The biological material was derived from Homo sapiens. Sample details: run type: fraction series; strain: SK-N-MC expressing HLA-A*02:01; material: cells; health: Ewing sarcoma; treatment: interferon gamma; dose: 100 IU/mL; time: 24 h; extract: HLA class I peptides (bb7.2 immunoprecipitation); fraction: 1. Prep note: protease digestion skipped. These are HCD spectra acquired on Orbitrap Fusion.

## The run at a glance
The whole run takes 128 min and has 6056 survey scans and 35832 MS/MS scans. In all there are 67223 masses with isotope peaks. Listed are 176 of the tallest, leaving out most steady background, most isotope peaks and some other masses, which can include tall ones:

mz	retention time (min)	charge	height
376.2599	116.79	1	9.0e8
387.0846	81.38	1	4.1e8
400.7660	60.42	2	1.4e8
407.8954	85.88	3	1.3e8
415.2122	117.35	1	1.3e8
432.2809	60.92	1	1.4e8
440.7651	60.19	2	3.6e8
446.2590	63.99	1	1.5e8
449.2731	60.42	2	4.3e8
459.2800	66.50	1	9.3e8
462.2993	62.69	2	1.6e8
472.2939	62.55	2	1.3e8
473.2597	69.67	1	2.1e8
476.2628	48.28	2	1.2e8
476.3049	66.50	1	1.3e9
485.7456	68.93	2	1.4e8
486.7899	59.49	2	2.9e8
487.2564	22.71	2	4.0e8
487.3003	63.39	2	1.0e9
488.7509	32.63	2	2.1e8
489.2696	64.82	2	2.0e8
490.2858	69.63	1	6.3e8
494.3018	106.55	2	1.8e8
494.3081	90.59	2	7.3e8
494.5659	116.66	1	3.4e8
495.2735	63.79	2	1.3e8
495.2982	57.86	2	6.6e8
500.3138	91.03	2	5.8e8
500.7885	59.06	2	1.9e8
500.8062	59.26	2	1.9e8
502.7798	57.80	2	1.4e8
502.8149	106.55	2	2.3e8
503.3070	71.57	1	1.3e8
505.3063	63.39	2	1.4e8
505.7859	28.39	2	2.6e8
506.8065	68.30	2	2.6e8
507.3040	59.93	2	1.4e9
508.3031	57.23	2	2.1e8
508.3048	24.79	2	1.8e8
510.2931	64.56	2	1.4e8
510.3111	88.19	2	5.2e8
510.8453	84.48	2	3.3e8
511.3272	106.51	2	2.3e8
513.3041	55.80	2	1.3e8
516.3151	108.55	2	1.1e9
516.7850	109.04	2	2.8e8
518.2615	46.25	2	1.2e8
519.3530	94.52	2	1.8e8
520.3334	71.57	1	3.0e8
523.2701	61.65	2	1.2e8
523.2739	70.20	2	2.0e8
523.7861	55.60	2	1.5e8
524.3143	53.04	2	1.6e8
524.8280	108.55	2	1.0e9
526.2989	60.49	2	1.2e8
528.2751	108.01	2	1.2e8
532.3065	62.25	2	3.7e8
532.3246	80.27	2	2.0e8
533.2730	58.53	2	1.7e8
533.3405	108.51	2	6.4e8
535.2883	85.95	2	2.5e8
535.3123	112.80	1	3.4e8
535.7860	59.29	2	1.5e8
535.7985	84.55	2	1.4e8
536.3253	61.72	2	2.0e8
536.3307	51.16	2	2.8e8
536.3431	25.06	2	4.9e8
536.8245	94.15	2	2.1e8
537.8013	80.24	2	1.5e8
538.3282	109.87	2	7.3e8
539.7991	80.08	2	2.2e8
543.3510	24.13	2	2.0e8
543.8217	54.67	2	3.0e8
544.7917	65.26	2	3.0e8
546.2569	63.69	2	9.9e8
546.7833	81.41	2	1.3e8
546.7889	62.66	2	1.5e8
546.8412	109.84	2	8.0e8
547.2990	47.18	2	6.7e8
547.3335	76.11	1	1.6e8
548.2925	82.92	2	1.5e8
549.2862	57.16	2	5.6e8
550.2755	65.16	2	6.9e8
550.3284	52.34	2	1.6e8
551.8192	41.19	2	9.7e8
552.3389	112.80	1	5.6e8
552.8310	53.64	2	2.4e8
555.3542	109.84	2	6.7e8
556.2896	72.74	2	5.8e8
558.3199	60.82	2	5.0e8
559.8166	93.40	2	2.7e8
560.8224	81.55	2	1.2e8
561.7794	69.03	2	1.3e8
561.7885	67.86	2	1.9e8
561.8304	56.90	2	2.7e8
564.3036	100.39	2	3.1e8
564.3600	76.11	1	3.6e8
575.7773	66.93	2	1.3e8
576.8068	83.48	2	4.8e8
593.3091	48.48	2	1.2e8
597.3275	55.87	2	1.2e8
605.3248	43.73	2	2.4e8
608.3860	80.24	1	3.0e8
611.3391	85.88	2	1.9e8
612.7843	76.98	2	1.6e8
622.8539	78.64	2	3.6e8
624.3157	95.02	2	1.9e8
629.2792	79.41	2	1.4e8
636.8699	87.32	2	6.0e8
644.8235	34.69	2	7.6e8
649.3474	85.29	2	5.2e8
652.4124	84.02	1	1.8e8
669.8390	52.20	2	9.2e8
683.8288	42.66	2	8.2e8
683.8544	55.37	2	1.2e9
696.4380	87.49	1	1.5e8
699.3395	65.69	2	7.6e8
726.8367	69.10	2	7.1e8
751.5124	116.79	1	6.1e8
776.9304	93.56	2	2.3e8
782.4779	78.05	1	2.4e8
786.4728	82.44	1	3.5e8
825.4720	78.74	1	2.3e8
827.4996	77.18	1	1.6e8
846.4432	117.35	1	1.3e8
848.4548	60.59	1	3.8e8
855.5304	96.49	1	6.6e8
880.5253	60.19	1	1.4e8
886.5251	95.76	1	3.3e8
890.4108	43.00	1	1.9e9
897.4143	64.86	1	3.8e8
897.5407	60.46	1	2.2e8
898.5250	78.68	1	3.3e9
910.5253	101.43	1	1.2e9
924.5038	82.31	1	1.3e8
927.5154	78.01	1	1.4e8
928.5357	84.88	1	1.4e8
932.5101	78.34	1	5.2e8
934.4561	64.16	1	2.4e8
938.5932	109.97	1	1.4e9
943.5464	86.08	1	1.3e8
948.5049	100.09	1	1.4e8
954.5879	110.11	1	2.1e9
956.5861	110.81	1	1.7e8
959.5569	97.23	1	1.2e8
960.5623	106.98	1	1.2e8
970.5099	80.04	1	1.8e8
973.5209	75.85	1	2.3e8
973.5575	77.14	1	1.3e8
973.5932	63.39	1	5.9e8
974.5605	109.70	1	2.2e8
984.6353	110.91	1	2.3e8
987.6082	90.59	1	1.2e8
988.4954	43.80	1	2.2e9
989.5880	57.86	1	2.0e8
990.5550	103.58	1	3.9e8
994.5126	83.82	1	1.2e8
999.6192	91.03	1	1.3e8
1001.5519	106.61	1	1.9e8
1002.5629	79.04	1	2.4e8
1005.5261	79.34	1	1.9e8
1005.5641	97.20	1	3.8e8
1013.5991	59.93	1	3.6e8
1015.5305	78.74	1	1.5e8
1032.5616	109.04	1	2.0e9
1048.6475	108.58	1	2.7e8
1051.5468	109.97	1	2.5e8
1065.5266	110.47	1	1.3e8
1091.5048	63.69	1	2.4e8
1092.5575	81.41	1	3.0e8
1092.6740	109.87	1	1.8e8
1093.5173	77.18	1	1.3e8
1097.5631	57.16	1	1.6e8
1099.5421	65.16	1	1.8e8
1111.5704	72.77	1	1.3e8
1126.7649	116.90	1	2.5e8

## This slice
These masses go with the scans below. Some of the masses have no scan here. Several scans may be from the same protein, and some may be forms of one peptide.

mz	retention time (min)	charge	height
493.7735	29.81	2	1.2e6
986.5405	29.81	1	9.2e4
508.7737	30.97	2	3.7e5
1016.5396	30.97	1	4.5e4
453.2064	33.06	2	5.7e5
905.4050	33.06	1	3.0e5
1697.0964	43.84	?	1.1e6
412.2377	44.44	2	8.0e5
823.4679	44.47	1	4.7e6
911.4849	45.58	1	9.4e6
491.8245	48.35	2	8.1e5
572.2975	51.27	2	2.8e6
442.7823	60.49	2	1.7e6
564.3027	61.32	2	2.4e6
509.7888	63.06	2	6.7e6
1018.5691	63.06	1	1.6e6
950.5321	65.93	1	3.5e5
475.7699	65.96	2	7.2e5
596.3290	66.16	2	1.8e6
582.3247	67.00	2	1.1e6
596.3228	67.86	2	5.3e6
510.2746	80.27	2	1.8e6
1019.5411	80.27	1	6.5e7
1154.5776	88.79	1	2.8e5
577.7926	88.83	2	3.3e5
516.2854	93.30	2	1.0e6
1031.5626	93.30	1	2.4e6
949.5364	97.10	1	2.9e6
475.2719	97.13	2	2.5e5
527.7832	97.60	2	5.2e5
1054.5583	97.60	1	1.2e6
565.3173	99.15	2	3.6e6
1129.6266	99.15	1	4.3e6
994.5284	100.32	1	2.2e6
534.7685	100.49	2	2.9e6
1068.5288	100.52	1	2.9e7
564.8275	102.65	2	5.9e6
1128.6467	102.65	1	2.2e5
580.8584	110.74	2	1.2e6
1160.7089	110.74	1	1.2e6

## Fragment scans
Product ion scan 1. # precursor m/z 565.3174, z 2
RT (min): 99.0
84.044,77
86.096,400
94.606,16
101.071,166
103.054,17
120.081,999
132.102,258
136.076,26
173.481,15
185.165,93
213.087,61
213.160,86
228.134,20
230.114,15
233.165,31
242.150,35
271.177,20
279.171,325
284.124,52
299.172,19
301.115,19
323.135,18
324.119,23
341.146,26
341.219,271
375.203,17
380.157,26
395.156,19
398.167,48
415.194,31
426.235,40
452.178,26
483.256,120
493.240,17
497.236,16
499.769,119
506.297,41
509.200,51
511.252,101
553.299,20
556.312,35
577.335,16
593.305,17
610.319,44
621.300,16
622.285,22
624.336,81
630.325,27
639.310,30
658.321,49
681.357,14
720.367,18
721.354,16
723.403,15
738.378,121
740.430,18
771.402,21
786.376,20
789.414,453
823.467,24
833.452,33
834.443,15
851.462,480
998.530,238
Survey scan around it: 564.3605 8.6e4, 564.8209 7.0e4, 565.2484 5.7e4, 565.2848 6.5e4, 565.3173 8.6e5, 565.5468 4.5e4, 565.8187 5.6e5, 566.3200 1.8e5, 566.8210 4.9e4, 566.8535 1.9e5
Fragment ions: 132.10 y1; 279.17 y2; 506.30 y5; 577.34 y6; 789.41 y8; 213.16 b2; 341.22 b3; 553.30 b5; 624.34 b6; 681.36 b7; 738.38 b8; 851.46 b9; 998.53 b10; 771.40 y8-H2O; 720.37 b8-H2O; 721.35 b8-NH3; 833.45 b9-H2O; 834.44 b9-NH3; 185.17 a2; 823.47 a9; 556.31 prec-H2O++; 213.09 int(PD); 228.13 int(GGL); 242.15 int(LQ); 284.12 int(PDA); 299.17 int(AGGL); 301.12 int(DAGG); 341.15 int(QPD); 375.20 int(GGLF); 398.17 int(PDAGG); 511.25 int(PDAGGL); 84.04 Imm-Q-NH3; 86.10 Imm-L/I; 101.07 Imm-Q; 120.08 Imm-F
Assignment: VLQPDAGGLFL (99%)
Protein: Zinc finger protein 40 (HIVEP1, P15822)

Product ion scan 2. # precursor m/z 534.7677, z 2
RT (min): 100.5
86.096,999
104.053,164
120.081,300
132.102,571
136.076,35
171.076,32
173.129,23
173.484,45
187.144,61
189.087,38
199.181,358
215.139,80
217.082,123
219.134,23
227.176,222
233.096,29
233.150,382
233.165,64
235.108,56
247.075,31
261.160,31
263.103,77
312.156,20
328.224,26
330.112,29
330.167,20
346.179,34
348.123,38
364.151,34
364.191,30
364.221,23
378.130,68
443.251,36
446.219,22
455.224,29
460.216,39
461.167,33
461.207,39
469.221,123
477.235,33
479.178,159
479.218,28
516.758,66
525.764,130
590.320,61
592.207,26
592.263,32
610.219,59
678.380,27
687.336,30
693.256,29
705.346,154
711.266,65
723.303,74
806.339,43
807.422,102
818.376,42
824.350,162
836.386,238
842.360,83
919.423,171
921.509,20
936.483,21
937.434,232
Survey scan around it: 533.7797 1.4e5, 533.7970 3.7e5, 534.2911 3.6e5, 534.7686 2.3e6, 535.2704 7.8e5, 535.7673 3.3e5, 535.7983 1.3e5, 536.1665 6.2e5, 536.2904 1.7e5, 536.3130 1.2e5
Fragment ions: 132.10 y1; 233.15 y2; 364.19 y3; 479.22 y4; 842.36 y7; 227.18 b2; 328.22 b3; 443.25 b4; 590.32 b5; 705.35 b6; 836.39 b7; 937.43 b8; 215.14 y2-H2O; 346.18 y3-H2O; 461.21 y4-H2O; 723.30 y6-H2O; 824.35 y7-H2O; 687.34 b6-H2O; 818.38 b7-H2O; 919.42 b8-H2O; 199.18 a2; 525.76 prec-H2O++; 189.09 int(TD-CO); 217.08 int(TD); 233.10 int(MT); 235.11 int(DF-CO); 247.08 int(DM); 263.10 int(DF); 312.16 int(ITD-H2O); 330.11 int(DMT-H2O); 330.17 int(ITD); 348.12 int(DMT); 364.15 int(TDF); 378.13 int(DFD); 477.24 int(ITDF); 479.18 int(TDFD); 86.10 Imm-L/I; 104.05 Imm-M; 120.08 Imm-F
Assignment: IITDFDMTL (99%)
Protein: Cytosolic 5'-nucleotidase 3A (NT5C3A, Q9H0P0)

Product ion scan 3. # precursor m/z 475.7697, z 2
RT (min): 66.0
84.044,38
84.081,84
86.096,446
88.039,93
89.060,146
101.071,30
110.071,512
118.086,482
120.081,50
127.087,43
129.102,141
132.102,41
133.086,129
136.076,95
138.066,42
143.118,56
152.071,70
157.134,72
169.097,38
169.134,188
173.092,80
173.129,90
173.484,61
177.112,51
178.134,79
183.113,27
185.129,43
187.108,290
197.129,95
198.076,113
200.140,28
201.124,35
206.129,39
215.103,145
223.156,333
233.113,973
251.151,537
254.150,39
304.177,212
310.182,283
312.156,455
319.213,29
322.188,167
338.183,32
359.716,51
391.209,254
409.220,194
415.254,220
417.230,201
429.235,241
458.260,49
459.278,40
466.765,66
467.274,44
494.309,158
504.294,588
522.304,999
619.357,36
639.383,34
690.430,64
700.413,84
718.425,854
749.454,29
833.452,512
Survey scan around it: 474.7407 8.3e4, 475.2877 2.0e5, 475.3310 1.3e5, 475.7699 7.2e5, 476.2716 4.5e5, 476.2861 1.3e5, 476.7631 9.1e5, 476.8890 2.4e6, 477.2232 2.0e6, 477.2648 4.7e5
Fragment ions: 118.09 y1; 233.11 y2; 429.24 y4; 251.15 b2; 322.19 b3; 409.22 b4; 522.30 b5; 619.36 b6; 310.18 b6++; 718.43 b7; 359.72 b7++; 833.45 b8; 417.23 b8++; 215.10 y2-H2O; 304.18 b3-H2O; 391.21 b4-H2O; 504.29 b5-H2O; 700.41 b7-H2O; 223.16 a2; 494.31 a5; 690.43 a7; 466.77 prec-H2O++; 157.13 int(LA-CO); 169.13 int(PV-CO); 173.13 int(SL-CO); 183.11 int(SL-H2O); 185.13 int(LA); 197.13 int(PV); 201.12 int(SL); 312.16 int(PVD); 86.10 Imm-L/I; 88.04 Imm-D; 110.07 Imm-H
Assignment: HLASLPVDV (99%)
Protein: Putative ATP-dependent RNA helicase DHX57 (DHX57, Q6P158)

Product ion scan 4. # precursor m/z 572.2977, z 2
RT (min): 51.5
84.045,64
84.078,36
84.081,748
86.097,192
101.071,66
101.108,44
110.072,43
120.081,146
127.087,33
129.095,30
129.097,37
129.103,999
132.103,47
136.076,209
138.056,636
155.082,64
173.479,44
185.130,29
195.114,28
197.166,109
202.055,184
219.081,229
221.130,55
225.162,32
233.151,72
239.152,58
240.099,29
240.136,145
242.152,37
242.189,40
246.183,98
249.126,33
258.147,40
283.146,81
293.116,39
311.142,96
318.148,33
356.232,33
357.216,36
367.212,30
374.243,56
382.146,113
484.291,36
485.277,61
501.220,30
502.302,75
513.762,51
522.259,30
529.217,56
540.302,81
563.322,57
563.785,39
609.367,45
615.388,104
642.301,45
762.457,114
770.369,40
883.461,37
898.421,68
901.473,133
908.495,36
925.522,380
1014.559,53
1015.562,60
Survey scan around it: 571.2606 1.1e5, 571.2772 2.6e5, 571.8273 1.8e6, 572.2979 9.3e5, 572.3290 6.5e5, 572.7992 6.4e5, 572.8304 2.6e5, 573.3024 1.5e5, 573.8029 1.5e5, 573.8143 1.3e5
Fragment ions: 246.18 y2; 374.24 y3; 502.30 y4; 615.39 y5; 762.46 y6; 925.52 y7; 219.08 b2; 382.15 b3; 529.22 b4; 642.30 b5; 898.42 b7; 513.76 b8++; 356.23 y3-H2O; 357.22 y3-NH3; 484.29 y4-H2O; 485.28 y4-NH3; 908.50 y7-NH3; 155.08 b2-CH4SO; 318.15 b3-CH4SO; 501.22 a4; 540.30 prec-CH4SO++; 563.79 prec-NH3++; 84.05 Imm-Q-NH3; 84.08 Imm-K-NH3; 86.10 Imm-L/I; 101.07 Imm-Q; 101.11 Imm-K; 120.08 Imm-F; 136.08 Imm-Y
Assignment: AM(ox)YFIQQKV (99%)
Protein: Epidermal growth factor receptor substrate 15-like 1 (EPS15L1, Q9UBC2)

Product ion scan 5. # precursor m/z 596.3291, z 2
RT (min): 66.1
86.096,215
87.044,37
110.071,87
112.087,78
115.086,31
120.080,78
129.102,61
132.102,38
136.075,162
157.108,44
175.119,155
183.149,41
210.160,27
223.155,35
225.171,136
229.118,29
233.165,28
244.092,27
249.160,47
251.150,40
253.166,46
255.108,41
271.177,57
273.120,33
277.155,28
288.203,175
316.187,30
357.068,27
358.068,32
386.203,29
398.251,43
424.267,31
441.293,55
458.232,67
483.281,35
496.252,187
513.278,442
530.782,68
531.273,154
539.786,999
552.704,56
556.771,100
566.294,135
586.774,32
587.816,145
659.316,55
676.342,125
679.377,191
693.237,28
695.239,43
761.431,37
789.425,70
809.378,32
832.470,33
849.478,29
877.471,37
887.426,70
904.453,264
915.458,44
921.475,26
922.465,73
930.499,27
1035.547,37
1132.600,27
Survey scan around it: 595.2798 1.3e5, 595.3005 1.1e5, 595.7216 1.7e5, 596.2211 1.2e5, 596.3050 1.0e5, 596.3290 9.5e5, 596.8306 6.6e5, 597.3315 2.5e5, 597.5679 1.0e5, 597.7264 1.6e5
Fragment ions: 132.10 y1; 288.20 y2; 679.38 y5; 922.47 y7; 1035.55 y8; 398.25 b3; 513.28 b4; 676.34 b5; 789.43 b6; 904.45 b7; 530.78 b8++; 271.18 y2-NH3; 386.20 y3-NH3; 253.17 b2-NH3; 496.25 b4-NH3; 659.32 b5-NH3; 887.43 b7-NH3; 761.43 a6; 587.82 prec-NH3++; 229.12 int(ID); 244.09 int(QD); 249.16 int(YI-CO); 277.16 int(YI); 86.10 Imm-L/I; 112.09 Imm-R-NH3; 136.08 Imm-Y
Assignment: RLQDYIDRI (99%)
Protein: Rab11 family-interacting protein 3 (RAB11FIP3, O75154)

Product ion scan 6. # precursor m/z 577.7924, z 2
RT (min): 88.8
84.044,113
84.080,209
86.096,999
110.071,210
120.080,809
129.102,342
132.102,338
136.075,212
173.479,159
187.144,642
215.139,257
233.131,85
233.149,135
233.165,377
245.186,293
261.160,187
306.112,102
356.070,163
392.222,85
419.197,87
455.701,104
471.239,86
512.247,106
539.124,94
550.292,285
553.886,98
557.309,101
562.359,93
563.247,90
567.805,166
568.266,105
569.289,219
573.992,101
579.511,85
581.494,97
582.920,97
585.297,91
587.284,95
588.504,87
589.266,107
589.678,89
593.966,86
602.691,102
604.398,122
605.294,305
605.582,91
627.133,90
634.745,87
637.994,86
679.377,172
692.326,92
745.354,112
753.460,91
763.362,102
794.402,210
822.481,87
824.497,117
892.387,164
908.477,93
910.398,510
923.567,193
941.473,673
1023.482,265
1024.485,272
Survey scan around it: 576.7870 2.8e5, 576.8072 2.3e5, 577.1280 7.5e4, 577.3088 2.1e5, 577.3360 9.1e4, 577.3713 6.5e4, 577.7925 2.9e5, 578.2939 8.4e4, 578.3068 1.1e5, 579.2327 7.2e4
Fragment ions: 132.10 y1; 245.19 y2; 392.22 y3; 550.29 y5; 261.16 b2; 605.29 b6; 692.33 b7; 763.36 b8; 910.40 b9; 1023.48 b10; 587.28 b6-H2O; 745.35 b8-H2O; 892.39 b9-H2O; 233.17 a2; 187.14 int(LT-CO); 215.14 int(LT); 306.11 int(SAM(ox)); 419.20 int(SAM(ox)L); 86.10 Imm-L/I; 120.08 Imm-F; 1024.49 b10 M+1
Assignment: FLTDGASAM(ox)LI (99%)
Protein: Trifunctional enzyme subunit beta, mitochondrial (HADHB, P55084)

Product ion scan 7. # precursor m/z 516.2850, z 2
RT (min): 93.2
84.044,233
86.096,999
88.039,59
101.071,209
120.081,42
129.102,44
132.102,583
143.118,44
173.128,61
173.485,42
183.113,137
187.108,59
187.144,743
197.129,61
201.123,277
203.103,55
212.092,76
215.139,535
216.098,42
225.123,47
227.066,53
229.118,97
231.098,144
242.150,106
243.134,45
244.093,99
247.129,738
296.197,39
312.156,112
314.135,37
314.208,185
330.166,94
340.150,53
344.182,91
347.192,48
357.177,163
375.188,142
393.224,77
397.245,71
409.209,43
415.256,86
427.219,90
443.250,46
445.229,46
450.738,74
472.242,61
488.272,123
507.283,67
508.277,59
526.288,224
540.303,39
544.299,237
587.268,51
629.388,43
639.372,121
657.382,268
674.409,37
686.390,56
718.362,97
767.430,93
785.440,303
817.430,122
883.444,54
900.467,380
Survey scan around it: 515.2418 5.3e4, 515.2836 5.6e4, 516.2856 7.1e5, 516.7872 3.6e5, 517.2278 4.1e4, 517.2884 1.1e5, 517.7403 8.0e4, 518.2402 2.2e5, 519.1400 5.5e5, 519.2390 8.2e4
Fragment ions: 132.10 y1; 247.13 y2; 375.19 y3; 488.27 y4; 718.36 y6; 817.43 y7; 215.14 b2; 314.21 b3; 415.26 b4; 544.30 b5; 657.38 b6; 785.44 b7; 900.47 b8; 229.12 y2-H2O; 357.18 y3-H2O; 197.13 b2-H2O; 296.20 b3-H2O; 397.25 b4-H2O; 526.29 b5-H2O; 639.37 b6-H2O; 767.43 b7-H2O; 883.44 b8-NH3; 187.14 a2; 629.39 a6; 507.28 prec-H2O++; 173.13 int(VT-CO); 183.11 int(VT-H2O); 201.12 int(VT); 203.10 int(TE-CO); 216.10 int(QD-CO); 225.12 int(EL-H2O); 231.10 int(TE); 242.15 int(LQ); 243.13 int(EL); 244.09 int(QD); 312.16 int(VTE-H2O); 330.17 int(VTE); 344.18 int(TEL); 443.25 int(LVTE); 472.24 int(TELQ); 84.04 Imm-E-H2O; 86.10 Imm-L/I; 88.04 Imm-D; 101.07 Imm-Q
Assignment: TLVTELQDL (99%)
Protein: Tetratricopeptide repeat protein 27 (TTC27, Q6P3X3)

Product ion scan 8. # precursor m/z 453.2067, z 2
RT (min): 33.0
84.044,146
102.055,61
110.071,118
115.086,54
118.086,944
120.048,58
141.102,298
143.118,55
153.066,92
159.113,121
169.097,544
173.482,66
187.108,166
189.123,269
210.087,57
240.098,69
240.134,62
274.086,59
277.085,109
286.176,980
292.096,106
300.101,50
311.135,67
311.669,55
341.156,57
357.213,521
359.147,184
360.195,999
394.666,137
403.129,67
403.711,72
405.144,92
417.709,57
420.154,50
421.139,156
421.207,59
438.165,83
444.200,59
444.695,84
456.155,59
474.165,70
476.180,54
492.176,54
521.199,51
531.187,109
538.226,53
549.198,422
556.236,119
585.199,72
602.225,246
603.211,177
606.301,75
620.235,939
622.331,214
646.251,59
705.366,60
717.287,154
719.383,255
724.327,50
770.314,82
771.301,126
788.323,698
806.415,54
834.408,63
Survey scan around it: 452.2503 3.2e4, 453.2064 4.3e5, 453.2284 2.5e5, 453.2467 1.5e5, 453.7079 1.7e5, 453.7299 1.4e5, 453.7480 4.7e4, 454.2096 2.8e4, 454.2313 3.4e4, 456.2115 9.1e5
Fragment ions: 118.09 y1; 189.12 y2; 286.18 y3; 357.21 y4; 292.10 b3; 421.14 b4; 549.20 b5; 620.24 b6; 717.29 b7; 788.32 b8; 274.09 b3-H2O; 403.13 b4-H2O; 531.19 b5-H2O; 556.24 b6-CH4SO; 602.23 b6-H2O; 603.21 b6-NH3; 724.33 b8-CH4SO; 770.31 b8-H2O; 771.30 b8-NH3; 521.20 a5; 421.21 prec-CH4SO++; 444.20 prec-H2O++; 444.70 prec-NH3++; 141.10 int(AP-CO); 169.10 int(AP); 240.13 int(APA); 277.09 int(M(ox)E); 405.14 int(M(ox)EQ); 476.18 int(M(ox)EQA); 492.18 int(SM(ox)EQ); 84.04 Imm-E-H2O; 102.06 Imm-E
Assignment: GSM(ox)EQAPAV (99%)
Protein: RelA-associated inhibitor (PPP1R13L, Q8WUF5)

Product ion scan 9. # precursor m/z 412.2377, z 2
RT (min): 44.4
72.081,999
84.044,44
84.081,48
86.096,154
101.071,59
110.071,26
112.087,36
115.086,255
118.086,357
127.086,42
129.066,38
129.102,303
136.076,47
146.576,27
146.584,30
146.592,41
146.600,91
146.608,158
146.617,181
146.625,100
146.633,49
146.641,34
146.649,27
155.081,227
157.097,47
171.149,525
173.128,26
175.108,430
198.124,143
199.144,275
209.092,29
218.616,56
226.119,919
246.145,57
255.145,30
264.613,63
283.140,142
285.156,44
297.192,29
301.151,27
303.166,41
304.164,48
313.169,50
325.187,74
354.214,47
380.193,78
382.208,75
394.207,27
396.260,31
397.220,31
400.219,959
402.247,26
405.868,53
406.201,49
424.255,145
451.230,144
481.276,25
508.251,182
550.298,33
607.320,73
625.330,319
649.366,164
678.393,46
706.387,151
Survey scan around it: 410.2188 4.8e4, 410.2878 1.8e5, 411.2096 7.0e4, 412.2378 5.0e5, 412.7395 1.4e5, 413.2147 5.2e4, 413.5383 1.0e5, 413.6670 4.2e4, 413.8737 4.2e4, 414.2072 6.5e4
Fragment ions: 118.09 y1; 175.11 y2; 246.15 y3; 303.17 y4; 400.22 y5; 625.33 y7; 199.14 b2; 424.26 b4; 649.37 b7; 706.39 b8; 157.10 y2-H2O; 285.16 y4-H2O; 171.15 a2; 396.26 a4; 678.39 a8; 127.09 int(PG-CO); 129.07 int(GA); 155.08 int(PG); 198.12 int(PQ-CO); 226.12 int(PQ); 283.14 int(QPG); 325.19 int(VPQ); 380.19 int(PQPG); 451.23 int(PQPGA); 508.25 int(PQPGAG); 72.08 Imm-V; 84.04 Imm-Q-NH3; 101.07 Imm-Q
Assignment: VVPQPGAGV (99%)
Protein: Elastin (ELN, P15502)

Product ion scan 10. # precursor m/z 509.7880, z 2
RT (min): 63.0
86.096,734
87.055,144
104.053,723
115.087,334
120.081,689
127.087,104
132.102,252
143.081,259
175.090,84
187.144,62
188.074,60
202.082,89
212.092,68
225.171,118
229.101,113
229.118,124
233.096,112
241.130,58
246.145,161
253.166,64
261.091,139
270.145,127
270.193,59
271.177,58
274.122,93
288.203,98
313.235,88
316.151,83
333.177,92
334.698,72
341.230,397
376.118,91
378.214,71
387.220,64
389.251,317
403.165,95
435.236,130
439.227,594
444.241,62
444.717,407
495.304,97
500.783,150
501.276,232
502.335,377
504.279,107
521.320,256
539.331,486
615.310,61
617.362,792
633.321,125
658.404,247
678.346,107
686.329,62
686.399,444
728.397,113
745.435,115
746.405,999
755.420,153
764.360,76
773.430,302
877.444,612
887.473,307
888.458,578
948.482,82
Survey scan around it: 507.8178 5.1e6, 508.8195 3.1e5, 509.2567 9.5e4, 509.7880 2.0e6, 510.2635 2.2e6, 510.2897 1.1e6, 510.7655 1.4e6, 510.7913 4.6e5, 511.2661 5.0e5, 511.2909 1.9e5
Fragment ions: 132.10 y1; 246.15 y2; 333.18 y3; 678.35 y6; 270.19 b2; 341.23 b3; 539.33 b5; 686.40 b6; 773.43 b7; 387.22 b7++; 887.47 b8; 444.24 b8++; 229.12 y2-NH3; 316.15 y3-NH3; 253.17 b2-NH3; 521.32 b5-H2O; 334.70 b6-H2O++; 755.42 b7-H2O; 378.21 b7-H2O++; 435.24 b8-H2O++; 313.24 a3; 658.40 a6; 745.44 a7; 500.78 prec-H2O++; 501.28 prec-NH3++; 270.15 int(APT); 86.10 Imm-L/I; 87.06 Imm-N; 120.08 Imm-F
Assignment: RLAPTFSNL (99%)
Protein: Nonsense-mediated mRNA decay factor SMG5 (SMG5, Q9UPR3)
Probably co-isolated: AAMEDLTRL, 2+, precursor 510.26. Ions: 143.08 b2; 274.12 b3; 288.20 y2; 389.25 y3; 403.17 b4; 502.34 y4; 617.36 y5; 746.41 y6; 877.44 y7; 948.48 y8

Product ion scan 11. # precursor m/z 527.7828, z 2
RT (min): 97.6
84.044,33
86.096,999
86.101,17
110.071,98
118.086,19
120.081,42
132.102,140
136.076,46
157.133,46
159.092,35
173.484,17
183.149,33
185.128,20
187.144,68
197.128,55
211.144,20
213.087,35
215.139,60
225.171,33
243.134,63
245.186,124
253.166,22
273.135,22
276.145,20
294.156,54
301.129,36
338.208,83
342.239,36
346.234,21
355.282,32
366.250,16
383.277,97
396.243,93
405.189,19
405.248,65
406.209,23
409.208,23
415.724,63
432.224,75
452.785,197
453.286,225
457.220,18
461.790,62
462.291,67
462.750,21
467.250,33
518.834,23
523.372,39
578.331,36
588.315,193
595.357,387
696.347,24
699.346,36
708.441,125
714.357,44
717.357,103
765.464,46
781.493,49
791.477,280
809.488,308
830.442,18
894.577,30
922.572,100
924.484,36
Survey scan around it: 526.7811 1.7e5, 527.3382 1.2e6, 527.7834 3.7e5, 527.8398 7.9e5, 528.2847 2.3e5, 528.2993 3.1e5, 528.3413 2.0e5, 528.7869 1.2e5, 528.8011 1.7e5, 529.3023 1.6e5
Fragment ions: 132.10 y1; 432.22 y3; 588.32 y5; 717.36 y6; 830.44 y7; 415.72 y7++; 338.21 b3; 467.25 b4; 699.35 y6-H2O; 84.04 a1; 197.13 a2; 294.16 int(GVH); 457.22 int(GVHY); 86.10 Imm-L/I; 110.07 Imm-H; 136.08 Imm-Y
Assignment: (pyro)-QILEGVHYL (99%)
Protein: Mitogen-activated protein kinase kinase kinase 2 (MAP3K2, Q9Y2U5)

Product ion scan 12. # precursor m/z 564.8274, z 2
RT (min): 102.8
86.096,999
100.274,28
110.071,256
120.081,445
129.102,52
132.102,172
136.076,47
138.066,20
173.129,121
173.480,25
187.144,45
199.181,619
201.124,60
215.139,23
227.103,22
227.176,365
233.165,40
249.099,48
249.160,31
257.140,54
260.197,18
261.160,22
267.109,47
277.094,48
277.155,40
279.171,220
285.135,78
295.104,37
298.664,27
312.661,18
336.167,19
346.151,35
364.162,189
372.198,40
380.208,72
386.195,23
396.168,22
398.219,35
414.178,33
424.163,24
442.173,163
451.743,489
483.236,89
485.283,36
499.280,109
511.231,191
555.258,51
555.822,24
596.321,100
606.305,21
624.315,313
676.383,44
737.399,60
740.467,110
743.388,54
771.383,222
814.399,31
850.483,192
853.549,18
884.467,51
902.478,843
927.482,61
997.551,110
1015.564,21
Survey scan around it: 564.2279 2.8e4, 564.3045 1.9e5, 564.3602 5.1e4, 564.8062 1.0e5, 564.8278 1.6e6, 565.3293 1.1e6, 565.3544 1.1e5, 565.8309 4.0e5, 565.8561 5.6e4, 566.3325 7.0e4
Fragment ions: 132.10 y1; 279.17 y2; 676.38 y5; 902.48 y7; 451.74 y7++; 1015.56 y8; 227.18 b2; 737.40 b6; 850.48 b7; 997.55 b8; 499.28 b8++; 261.16 y2-H2O; 884.47 y7-H2O; 199.18 a2; 555.82 prec-H2O++; 227.10 int(PE); 249.10 int(EH-H2O); 257.14 int(HF-CO); 267.11 int(EH); 285.14 int(HF); 346.15 int(PEH-H2O); 364.16 int(PEH); 396.17 int(EHF-H2O); 398.22 int(HFL); 414.18 int(EHF); 511.23 int(PEHF); 624.32 int(PEHFL); 771.38 int(PEHFLF); 86.10 Imm-L/I; 110.07 Imm-H; 120.08 Imm-F
Assignment: LLPEHFLFL (95%)
Protein: Signal transducer and activator of transcription 6 (STAT6, P42226)

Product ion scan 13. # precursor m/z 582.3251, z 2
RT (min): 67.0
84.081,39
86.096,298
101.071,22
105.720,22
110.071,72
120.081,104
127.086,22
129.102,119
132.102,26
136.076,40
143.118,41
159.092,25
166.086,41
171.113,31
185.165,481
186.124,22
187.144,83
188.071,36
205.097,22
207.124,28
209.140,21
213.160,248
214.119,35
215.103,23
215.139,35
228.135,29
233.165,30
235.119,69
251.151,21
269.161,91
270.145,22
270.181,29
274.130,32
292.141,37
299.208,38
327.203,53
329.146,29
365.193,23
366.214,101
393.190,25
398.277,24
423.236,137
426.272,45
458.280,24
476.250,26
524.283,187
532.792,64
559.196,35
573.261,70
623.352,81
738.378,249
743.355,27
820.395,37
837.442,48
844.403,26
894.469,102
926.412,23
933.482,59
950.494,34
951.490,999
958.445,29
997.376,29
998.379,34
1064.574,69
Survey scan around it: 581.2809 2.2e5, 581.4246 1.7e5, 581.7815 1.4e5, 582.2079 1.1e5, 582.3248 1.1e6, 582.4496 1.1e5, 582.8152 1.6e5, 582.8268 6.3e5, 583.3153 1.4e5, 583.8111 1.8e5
Fragment ions: 132.10 y1; 269.16 y2; 366.21 y3; 423.24 y4; 524.28 y5; 623.35 y6; 738.38 y7; 837.44 y8; 894.47 y9; 951.49 y10; 476.25 y10++; 1064.57 y11; 532.79 y11++; 213.16 b2; 270.18 b3; 327.20 b4; 426.27 b5; 251.15 y2-H2O; 933.48 y10-H2O; 185.17 a2; 299.21 a4; 398.28 a5; 143.12 int(LG-CO); 171.11 int(LG); 207.12 int(PH-CO); 214.12 int(GGV); 215.10 int(VD); 228.14 int(LGG); 235.12 int(PH); 292.14 int(GPH); 329.15 int(GGVD); 393.19 int(TGPH); 86.10 Imm-L/I; 110.07 Imm-H
Assignment: VLGGVDVTGPHL (99%)
Protein: Proteasome subunit beta type-7 (PSMB7, Q99436)

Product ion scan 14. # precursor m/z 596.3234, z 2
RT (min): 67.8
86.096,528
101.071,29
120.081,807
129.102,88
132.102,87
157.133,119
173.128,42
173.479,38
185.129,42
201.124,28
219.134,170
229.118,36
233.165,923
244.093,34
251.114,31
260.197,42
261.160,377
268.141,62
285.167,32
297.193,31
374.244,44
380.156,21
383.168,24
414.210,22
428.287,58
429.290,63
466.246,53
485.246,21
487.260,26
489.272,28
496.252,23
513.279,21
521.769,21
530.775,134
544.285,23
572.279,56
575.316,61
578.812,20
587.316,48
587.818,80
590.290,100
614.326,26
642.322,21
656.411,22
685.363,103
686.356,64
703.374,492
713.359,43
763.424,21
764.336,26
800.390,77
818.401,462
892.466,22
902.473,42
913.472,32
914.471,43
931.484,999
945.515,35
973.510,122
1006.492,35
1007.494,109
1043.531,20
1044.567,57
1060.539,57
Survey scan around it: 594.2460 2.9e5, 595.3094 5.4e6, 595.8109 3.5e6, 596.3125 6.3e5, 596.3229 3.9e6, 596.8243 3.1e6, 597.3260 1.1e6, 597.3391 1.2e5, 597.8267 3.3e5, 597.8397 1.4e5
Fragment ions: 132.10 y1; 219.13 y2; 575.32 y5; 703.37 y6; 818.40 y7; 931.48 y8; 466.25 y8++; 1044.57 y9; 261.16 b2; 374.24 b3; 489.27 b4; 902.47 b7; 973.51 b8; 487.26 b8++; 1060.54 b9; 530.78 b9++; 201.12 y2-H2O; 685.36 y6-H2O; 800.39 y7-H2O; 913.47 y8-H2O; 521.77 b9-H2O++; 233.17 a2; 945.52 a8; 587.32 prec-H2O++; 229.12 int(LD); 244.09 int(DQ); 285.17 int(QR); 414.21 int(QRE); 485.25 int(QREA); 513.28 int(LDQR); 86.10 Imm-L/I; 101.07 Imm-Q; 120.08 Imm-F
Assignment: FILDQREASI (99%)
Protein: Protein sel-1 homolog 1 (SEL1L, Q9UBV2)

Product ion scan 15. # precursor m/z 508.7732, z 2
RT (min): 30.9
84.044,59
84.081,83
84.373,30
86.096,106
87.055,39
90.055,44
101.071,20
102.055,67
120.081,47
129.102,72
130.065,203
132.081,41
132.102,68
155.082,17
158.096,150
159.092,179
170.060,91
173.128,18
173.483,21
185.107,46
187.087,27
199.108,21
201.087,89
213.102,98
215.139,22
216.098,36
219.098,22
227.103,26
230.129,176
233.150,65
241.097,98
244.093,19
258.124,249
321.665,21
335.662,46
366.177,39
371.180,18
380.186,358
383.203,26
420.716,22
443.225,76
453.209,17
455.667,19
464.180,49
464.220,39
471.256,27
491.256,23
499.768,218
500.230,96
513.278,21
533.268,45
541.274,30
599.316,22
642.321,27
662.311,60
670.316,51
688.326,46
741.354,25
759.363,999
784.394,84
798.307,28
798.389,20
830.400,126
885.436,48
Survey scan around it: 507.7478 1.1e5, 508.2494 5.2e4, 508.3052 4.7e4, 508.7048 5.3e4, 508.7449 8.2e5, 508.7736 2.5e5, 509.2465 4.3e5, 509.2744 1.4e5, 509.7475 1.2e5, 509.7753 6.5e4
Fragment ions: 132.10 y1; 233.15 y2; 471.26 b4; 599.32 b5; 784.39 b7; 885.44 b8; 443.23 b8++; 215.14 y2-H2O; 499.77 prec-H2O++; 84.04 Imm-Q-NH3; 84.08 Imm-K-NH3; 86.10 Imm-L/I; 87.06 Imm-N; 101.07 Imm-Q
Assignment: KLNDQANTL (90%)
Protein: Small conductance calcium-activated potassium channel protein 1 (KCNN1, Q92952) (or a close relative)

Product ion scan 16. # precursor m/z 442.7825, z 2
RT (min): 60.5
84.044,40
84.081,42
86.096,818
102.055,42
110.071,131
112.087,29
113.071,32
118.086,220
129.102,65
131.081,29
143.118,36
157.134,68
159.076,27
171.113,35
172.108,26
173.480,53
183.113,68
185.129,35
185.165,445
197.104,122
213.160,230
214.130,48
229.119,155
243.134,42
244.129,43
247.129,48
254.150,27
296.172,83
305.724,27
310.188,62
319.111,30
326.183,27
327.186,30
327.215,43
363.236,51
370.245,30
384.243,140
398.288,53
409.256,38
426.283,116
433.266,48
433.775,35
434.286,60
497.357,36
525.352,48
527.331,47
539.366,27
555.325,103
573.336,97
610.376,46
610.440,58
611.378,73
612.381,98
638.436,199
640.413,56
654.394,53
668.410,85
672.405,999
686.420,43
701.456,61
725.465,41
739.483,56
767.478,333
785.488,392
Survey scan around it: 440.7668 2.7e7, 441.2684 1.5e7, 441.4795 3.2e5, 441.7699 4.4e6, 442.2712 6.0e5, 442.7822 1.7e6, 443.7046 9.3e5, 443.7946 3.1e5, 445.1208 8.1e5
Fragment ions: 118.09 y1; 247.13 y2; 672.41 y6; 785.49 y7; 213.16 b2; 426.28 b4; 525.35 b5; 638.44 b6; 767.48 b7; 384.24 b7++; 229.12 y2-H2O; 654.39 y6-H2O; 409.26 b4-NH3; 185.17 a2; 398.29 a4; 497.36 a5; 610.44 a6; 739.48 a7; 433.78 prec-H2O++; 143.12 int(LG-CO); 171.11 int(LG); 214.13 int(GR); 243.13 int(LE); 327.22 int(LGR); 84.04 Imm-E-H2O; 86.10 Imm-L/I; 102.06 Imm-E; 112.09 Imm-R-NH3
Assignment: VLGRVLEV (85%)
Protein: R3H domain-containing protein 2 (R3HDM2, Q9Y2K5)

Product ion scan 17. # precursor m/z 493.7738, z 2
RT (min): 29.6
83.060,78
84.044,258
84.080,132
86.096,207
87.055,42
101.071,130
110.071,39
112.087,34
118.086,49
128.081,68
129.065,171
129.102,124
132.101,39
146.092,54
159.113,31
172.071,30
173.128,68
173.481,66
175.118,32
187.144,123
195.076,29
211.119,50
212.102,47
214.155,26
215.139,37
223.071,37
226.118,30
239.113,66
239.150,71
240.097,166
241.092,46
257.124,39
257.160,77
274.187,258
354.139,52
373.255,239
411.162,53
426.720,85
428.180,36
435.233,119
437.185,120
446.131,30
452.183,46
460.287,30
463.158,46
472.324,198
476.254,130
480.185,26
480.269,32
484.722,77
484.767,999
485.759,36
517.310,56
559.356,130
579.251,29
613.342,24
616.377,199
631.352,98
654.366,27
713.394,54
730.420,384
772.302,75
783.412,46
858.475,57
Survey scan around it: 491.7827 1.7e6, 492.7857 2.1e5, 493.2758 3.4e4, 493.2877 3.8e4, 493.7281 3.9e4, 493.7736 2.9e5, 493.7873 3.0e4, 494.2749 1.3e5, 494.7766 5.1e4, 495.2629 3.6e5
Fragment ions: 118.09 y1; 274.19 y2; 373.26 y3; 472.32 y4; 559.36 y5; 616.38 y6; 730.42 y7; 858.48 y8; 257.12 b2; 435.23 b8++; 257.16 y2-NH3; 713.39 y7-NH3; 239.11 b2-H2O; 240.10 b2-NH3; 354.14 b3-NH3; 411.16 b4-NH3; 426.72 b8-NH3++; 101.07 a1; 484.77 prec-H2O++; 172.07 int(NG); 84.04 Imm-Q-NH3; 87.06 Imm-N; 112.09 Imm-R-NH3
Assignment: QQNGSVVRV (99%)
Protein: Host cell factor 1 (HCFC1, P51610)

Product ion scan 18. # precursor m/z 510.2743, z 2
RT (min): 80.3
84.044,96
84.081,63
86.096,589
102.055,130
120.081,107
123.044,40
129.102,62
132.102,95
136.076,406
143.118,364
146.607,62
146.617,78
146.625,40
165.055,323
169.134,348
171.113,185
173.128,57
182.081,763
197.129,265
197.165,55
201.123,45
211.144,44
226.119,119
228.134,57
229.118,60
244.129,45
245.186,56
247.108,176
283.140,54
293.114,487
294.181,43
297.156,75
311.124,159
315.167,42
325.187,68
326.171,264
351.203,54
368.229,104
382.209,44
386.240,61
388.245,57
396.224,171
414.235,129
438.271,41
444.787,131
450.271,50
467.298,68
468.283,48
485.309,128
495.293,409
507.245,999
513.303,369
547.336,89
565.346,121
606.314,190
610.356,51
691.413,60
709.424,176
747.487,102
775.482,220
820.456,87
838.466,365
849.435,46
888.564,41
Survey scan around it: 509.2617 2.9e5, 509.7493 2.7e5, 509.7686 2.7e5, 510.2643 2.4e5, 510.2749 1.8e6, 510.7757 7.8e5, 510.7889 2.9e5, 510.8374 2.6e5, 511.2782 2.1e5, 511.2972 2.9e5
Fragment ions: 182.08 y1; 311.12 y2; 507.25 y4; 606.31 y5; 849.44 y8; 171.11 b2; 228.13 b3; 315.17 b4; 414.24 b5; 513.30 b6; 610.36 b7; 709.42 b8; 838.47 b9; 293.11 y2-H2O; 297.16 b4-H2O; 396.22 b5-H2O; 495.29 b6-H2O; 691.41 b8-H2O; 820.46 b9-H2O; 143.12 a2; 386.24 a5; 485.31 a6; 169.13 int(VP-CO); 197.13 int(VP); 201.12 int(VE-CO); 226.12 int(GSV-H2O); 229.12 int(VE); 244.13 int(GSV); 326.17 int(PVE); 84.04 Imm-E-H2O; 86.10 Imm-L/I; 102.06 Imm-E; 136.08 Imm-Y
Assignment: GLGSVVPVEY (99%)
Protein: Lysine-specific demethylase 3B (KDM3B, Q7LBC6)

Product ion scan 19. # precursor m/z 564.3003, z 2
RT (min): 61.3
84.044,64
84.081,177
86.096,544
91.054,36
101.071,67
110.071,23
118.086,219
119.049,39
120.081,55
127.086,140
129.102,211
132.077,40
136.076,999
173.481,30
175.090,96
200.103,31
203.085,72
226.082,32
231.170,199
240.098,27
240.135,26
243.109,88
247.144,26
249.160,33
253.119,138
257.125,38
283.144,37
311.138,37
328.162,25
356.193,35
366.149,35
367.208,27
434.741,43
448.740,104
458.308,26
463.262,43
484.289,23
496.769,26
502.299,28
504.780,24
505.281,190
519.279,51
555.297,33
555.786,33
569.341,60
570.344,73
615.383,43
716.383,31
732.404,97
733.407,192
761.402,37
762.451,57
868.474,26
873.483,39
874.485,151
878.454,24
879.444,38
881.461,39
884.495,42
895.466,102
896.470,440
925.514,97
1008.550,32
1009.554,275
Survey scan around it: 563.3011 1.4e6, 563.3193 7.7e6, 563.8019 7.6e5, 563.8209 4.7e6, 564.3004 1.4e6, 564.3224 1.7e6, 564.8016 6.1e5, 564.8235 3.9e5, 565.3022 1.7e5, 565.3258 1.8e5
Compared with scan 4, the neutral mass is about 15.99 Da lighter. Shared peaks include scan 4's y4, y5, y6 and y7. Moved by the same mass: scan 4's b2 to 203.09, b3 to 366.15.
Fragment ions: 118.09 y1; 502.30 y4; 615.38 y5; 762.45 y6; 925.51 y7; 463.26 y7++; 203.09 b2; 366.15 b3; 484.29 y4-H2O; 175.09 a2; 555.30 prec-H2O++; 555.79 prec-NH3++; 84.04 Imm-Q-NH3; 84.08 Imm-K-NH3; 86.10 Imm-L/I; 101.07 Imm-Q; 120.08 Imm-F; 136.08 Imm-Y
Assignment: AMYFIQQKV (99%)
Protein: Epidermal growth factor receptor substrate 15-like 1 (EPS15L1, Q9UBC2)
Probably co-isolated: KLAQQYYLV, 2+, precursor 563.32. Ions: 231.17 y2; 569.34 b5; 732.40 b6; 895.47 b7; 1008.55 b8

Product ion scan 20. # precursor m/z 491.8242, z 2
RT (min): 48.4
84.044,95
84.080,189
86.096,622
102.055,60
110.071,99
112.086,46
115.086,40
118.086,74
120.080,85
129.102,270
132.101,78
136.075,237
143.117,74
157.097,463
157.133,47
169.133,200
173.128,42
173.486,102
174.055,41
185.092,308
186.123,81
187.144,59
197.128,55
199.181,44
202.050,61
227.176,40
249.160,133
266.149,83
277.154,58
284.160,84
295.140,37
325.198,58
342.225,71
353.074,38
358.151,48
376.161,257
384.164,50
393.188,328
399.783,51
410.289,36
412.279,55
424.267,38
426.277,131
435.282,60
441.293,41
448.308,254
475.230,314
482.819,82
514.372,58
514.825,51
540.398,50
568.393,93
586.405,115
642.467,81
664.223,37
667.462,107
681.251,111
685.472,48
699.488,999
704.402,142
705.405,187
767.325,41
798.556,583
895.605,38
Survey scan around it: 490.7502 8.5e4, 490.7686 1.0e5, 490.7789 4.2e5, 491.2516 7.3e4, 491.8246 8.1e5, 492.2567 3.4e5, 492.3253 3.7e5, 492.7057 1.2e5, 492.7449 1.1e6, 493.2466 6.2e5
Fragment ions: 132.10 y1; 514.37 y4; 642.47 y5; 699.49 y6; 798.56 y7; 399.78 y7++; 895.61 y8; 448.31 y8++; 185.09 b2; 284.16 b3; 426.28 b8++; 227.18 y2-H2O; 266.15 b3-H2O; 157.10 a2; 482.82 prec-H2O++; 169.13 int(PV-CO); 186.12 int(GK); 197.13 int(PV); 342.23 int(GKR); 441.29 int(VGKR); 84.08 Imm-K-NH3; 86.10 Imm-L/I; 112.09 Imm-R-NH3
Assignment: SPVGKRLLL (99%)
Protein: Lysine-specific demethylase 3B (KDM3B, Q7LBC6)

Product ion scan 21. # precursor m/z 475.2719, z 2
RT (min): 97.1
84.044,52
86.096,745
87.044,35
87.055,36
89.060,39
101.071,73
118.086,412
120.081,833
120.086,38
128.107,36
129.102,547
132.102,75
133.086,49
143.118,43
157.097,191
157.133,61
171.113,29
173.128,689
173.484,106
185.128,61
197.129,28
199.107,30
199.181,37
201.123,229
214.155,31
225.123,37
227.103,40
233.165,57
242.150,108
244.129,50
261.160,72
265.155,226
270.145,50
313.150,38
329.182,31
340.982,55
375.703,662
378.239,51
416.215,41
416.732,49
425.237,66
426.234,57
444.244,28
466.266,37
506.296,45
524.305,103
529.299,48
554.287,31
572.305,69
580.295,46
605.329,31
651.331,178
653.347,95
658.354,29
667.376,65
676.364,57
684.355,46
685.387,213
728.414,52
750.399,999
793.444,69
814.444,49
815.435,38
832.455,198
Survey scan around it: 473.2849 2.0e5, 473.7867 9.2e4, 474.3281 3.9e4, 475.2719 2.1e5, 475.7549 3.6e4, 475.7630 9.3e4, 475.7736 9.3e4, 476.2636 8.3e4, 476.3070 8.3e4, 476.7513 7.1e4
Fragment ions: 118.09 y1; 265.16 y2; 378.24 y3; 506.30 y4; 793.44 y7; 157.10 b2; 244.13 b3; 444.24 b5; 572.31 b6; 685.39 b7; 832.46 b8; 313.15 b4-H2O; 426.23 b5-H2O; 554.29 b6-H2O; 667.38 b7-H2O; 814.44 b8-H2O; 815.44 b8-NH3; 129.10 a2; 466.27 prec-H2O++; 173.13 int(SL-CO); 201.12 int(SL); 214.16 int(LQ-CO); 233.17 int(LF-CO); 242.15 int(LQ); 261.16 int(LF); 329.18 int(SLQ); 416.22 int(SSLQ); 84.04 Imm-Q-NH3; 86.10 Imm-L/I; 101.07 Imm-Q; 120.08 Imm-F
Assignment: GVSSLQLFV (99%)
Protein: Tetratricopeptide repeat protein 27 (TTC27, Q6P3X3)

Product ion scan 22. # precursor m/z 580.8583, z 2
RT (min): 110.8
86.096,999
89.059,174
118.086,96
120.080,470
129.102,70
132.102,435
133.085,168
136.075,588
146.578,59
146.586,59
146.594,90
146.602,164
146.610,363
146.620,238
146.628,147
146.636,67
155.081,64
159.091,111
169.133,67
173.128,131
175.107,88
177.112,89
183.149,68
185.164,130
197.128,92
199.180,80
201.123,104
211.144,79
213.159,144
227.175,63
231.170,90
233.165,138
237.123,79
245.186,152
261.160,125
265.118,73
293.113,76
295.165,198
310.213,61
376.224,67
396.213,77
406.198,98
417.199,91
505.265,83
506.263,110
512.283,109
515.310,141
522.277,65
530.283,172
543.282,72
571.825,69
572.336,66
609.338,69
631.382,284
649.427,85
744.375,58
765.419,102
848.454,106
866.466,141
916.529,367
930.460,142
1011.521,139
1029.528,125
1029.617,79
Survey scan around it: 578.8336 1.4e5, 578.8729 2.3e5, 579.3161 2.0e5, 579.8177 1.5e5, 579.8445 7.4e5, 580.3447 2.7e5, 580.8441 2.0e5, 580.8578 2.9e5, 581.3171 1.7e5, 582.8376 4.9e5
Fragment ions: 132.10 y1; 245.19 y2; 649.43 y6; 261.16 b2; 512.28 b5; 609.34 b6; 916.53 b9; 1029.62 b10; 227.18 y2-H2O; 233.17 a2; 86.10 Imm-L/I; 120.08 Imm-F
Assignment: FLGPPPPPLLL (90%)
Protein: Puromycin-sensitive aminopeptidase (NPEPPS, P55786) (or a close relative)

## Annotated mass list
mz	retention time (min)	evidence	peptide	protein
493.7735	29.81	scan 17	QQNGSVVRV	HCFC1
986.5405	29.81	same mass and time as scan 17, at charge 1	QQNGSVVRV	HCFC1
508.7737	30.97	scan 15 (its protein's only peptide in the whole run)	KLNDQANTL	KCNN1 (or a close relative) (rests on one peptide)
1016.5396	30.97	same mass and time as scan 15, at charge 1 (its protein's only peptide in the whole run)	KLNDQANTL	KCNN1 (or a close relative) (rests on one peptide)
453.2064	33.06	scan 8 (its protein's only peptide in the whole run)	GSM(ox)EQAPAV	PPP1R13L (rests on one peptide)
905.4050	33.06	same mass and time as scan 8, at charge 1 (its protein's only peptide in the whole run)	GSM(ox)EQAPAV	PPP1R13L (rests on one peptide)
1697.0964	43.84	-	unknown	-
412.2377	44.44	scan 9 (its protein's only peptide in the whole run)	VVPQPGAGV	ELN (rests on one peptide)
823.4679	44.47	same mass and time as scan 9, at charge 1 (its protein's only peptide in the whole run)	VVPQPGAGV	ELN (rests on one peptide)
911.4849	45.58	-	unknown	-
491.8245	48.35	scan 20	SPVGKRLLL	KDM3B
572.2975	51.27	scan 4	AM(ox)YFIQQKV	EPS15L1
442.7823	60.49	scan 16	VLGRVLEV	R3HDM2
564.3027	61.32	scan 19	AMYFIQQKV	EPS15L1
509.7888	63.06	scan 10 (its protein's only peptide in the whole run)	RLAPTFSNL	SMG5 (rests on one peptide)
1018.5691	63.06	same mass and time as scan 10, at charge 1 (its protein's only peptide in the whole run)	RLAPTFSNL	SMG5 (rests on one peptide)
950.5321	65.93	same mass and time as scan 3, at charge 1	HLASLPVDV	DHX57
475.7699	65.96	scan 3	HLASLPVDV	DHX57
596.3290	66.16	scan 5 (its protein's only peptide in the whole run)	RLQDYIDRI	RAB11FIP3 (rests on one peptide)
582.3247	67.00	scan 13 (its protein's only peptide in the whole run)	VLGGVDVTGPHL	PSMB7 (rests on one peptide)
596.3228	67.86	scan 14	FILDQREASI	SEL1L
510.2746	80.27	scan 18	GLGSVVPVEY	KDM3B
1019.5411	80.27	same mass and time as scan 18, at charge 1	GLGSVVPVEY	KDM3B
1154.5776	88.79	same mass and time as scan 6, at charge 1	FLTDGASAM(ox)LI	HADHB
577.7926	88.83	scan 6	FLTDGASAM(ox)LI	HADHB
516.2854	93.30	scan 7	TLVTELQDL	TTC27
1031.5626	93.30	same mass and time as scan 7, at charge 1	TLVTELQDL	TTC27
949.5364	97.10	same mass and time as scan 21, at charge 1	GVSSLQLFV	TTC27
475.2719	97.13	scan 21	GVSSLQLFV	TTC27
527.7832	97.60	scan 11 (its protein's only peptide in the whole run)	(pyro)-QILEGVHYL	MAP3K2 (rests on one peptide)
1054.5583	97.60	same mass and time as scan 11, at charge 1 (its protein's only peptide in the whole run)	(pyro)-QILEGVHYL	MAP3K2 (rests on one peptide)
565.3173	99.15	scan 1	VLQPDAGGLFL	HIVEP1
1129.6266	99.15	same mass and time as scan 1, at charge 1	VLQPDAGGLFL	HIVEP1
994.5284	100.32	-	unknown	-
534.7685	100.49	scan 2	IITDFDMTL	NT5C3A
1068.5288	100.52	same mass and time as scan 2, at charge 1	IITDFDMTL	NT5C3A
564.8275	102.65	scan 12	LLPEHFLFL	STAT6
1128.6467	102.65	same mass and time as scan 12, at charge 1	LLPEHFLFL	STAT6
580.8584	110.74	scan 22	FLGPPPPPLLL	NPEPPS (or a close relative)
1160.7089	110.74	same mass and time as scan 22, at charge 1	FLGPPPPPLLL	NPEPPS (or a close relative)

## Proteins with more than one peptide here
- Scans 7 and 21: 2 peptides of Tetratricopeptide repeat protein 27 (TTC27, Q6P3X3). These scans cover residues 97-105 and 827-835 of its 843 residues.
- Scans 18 and 20: 2 peptides of Lysine-specific demethylase 3B (KDM3B, Q7LBC6). These scans cover residues 7-15 and 130-139 of its 1761 residues.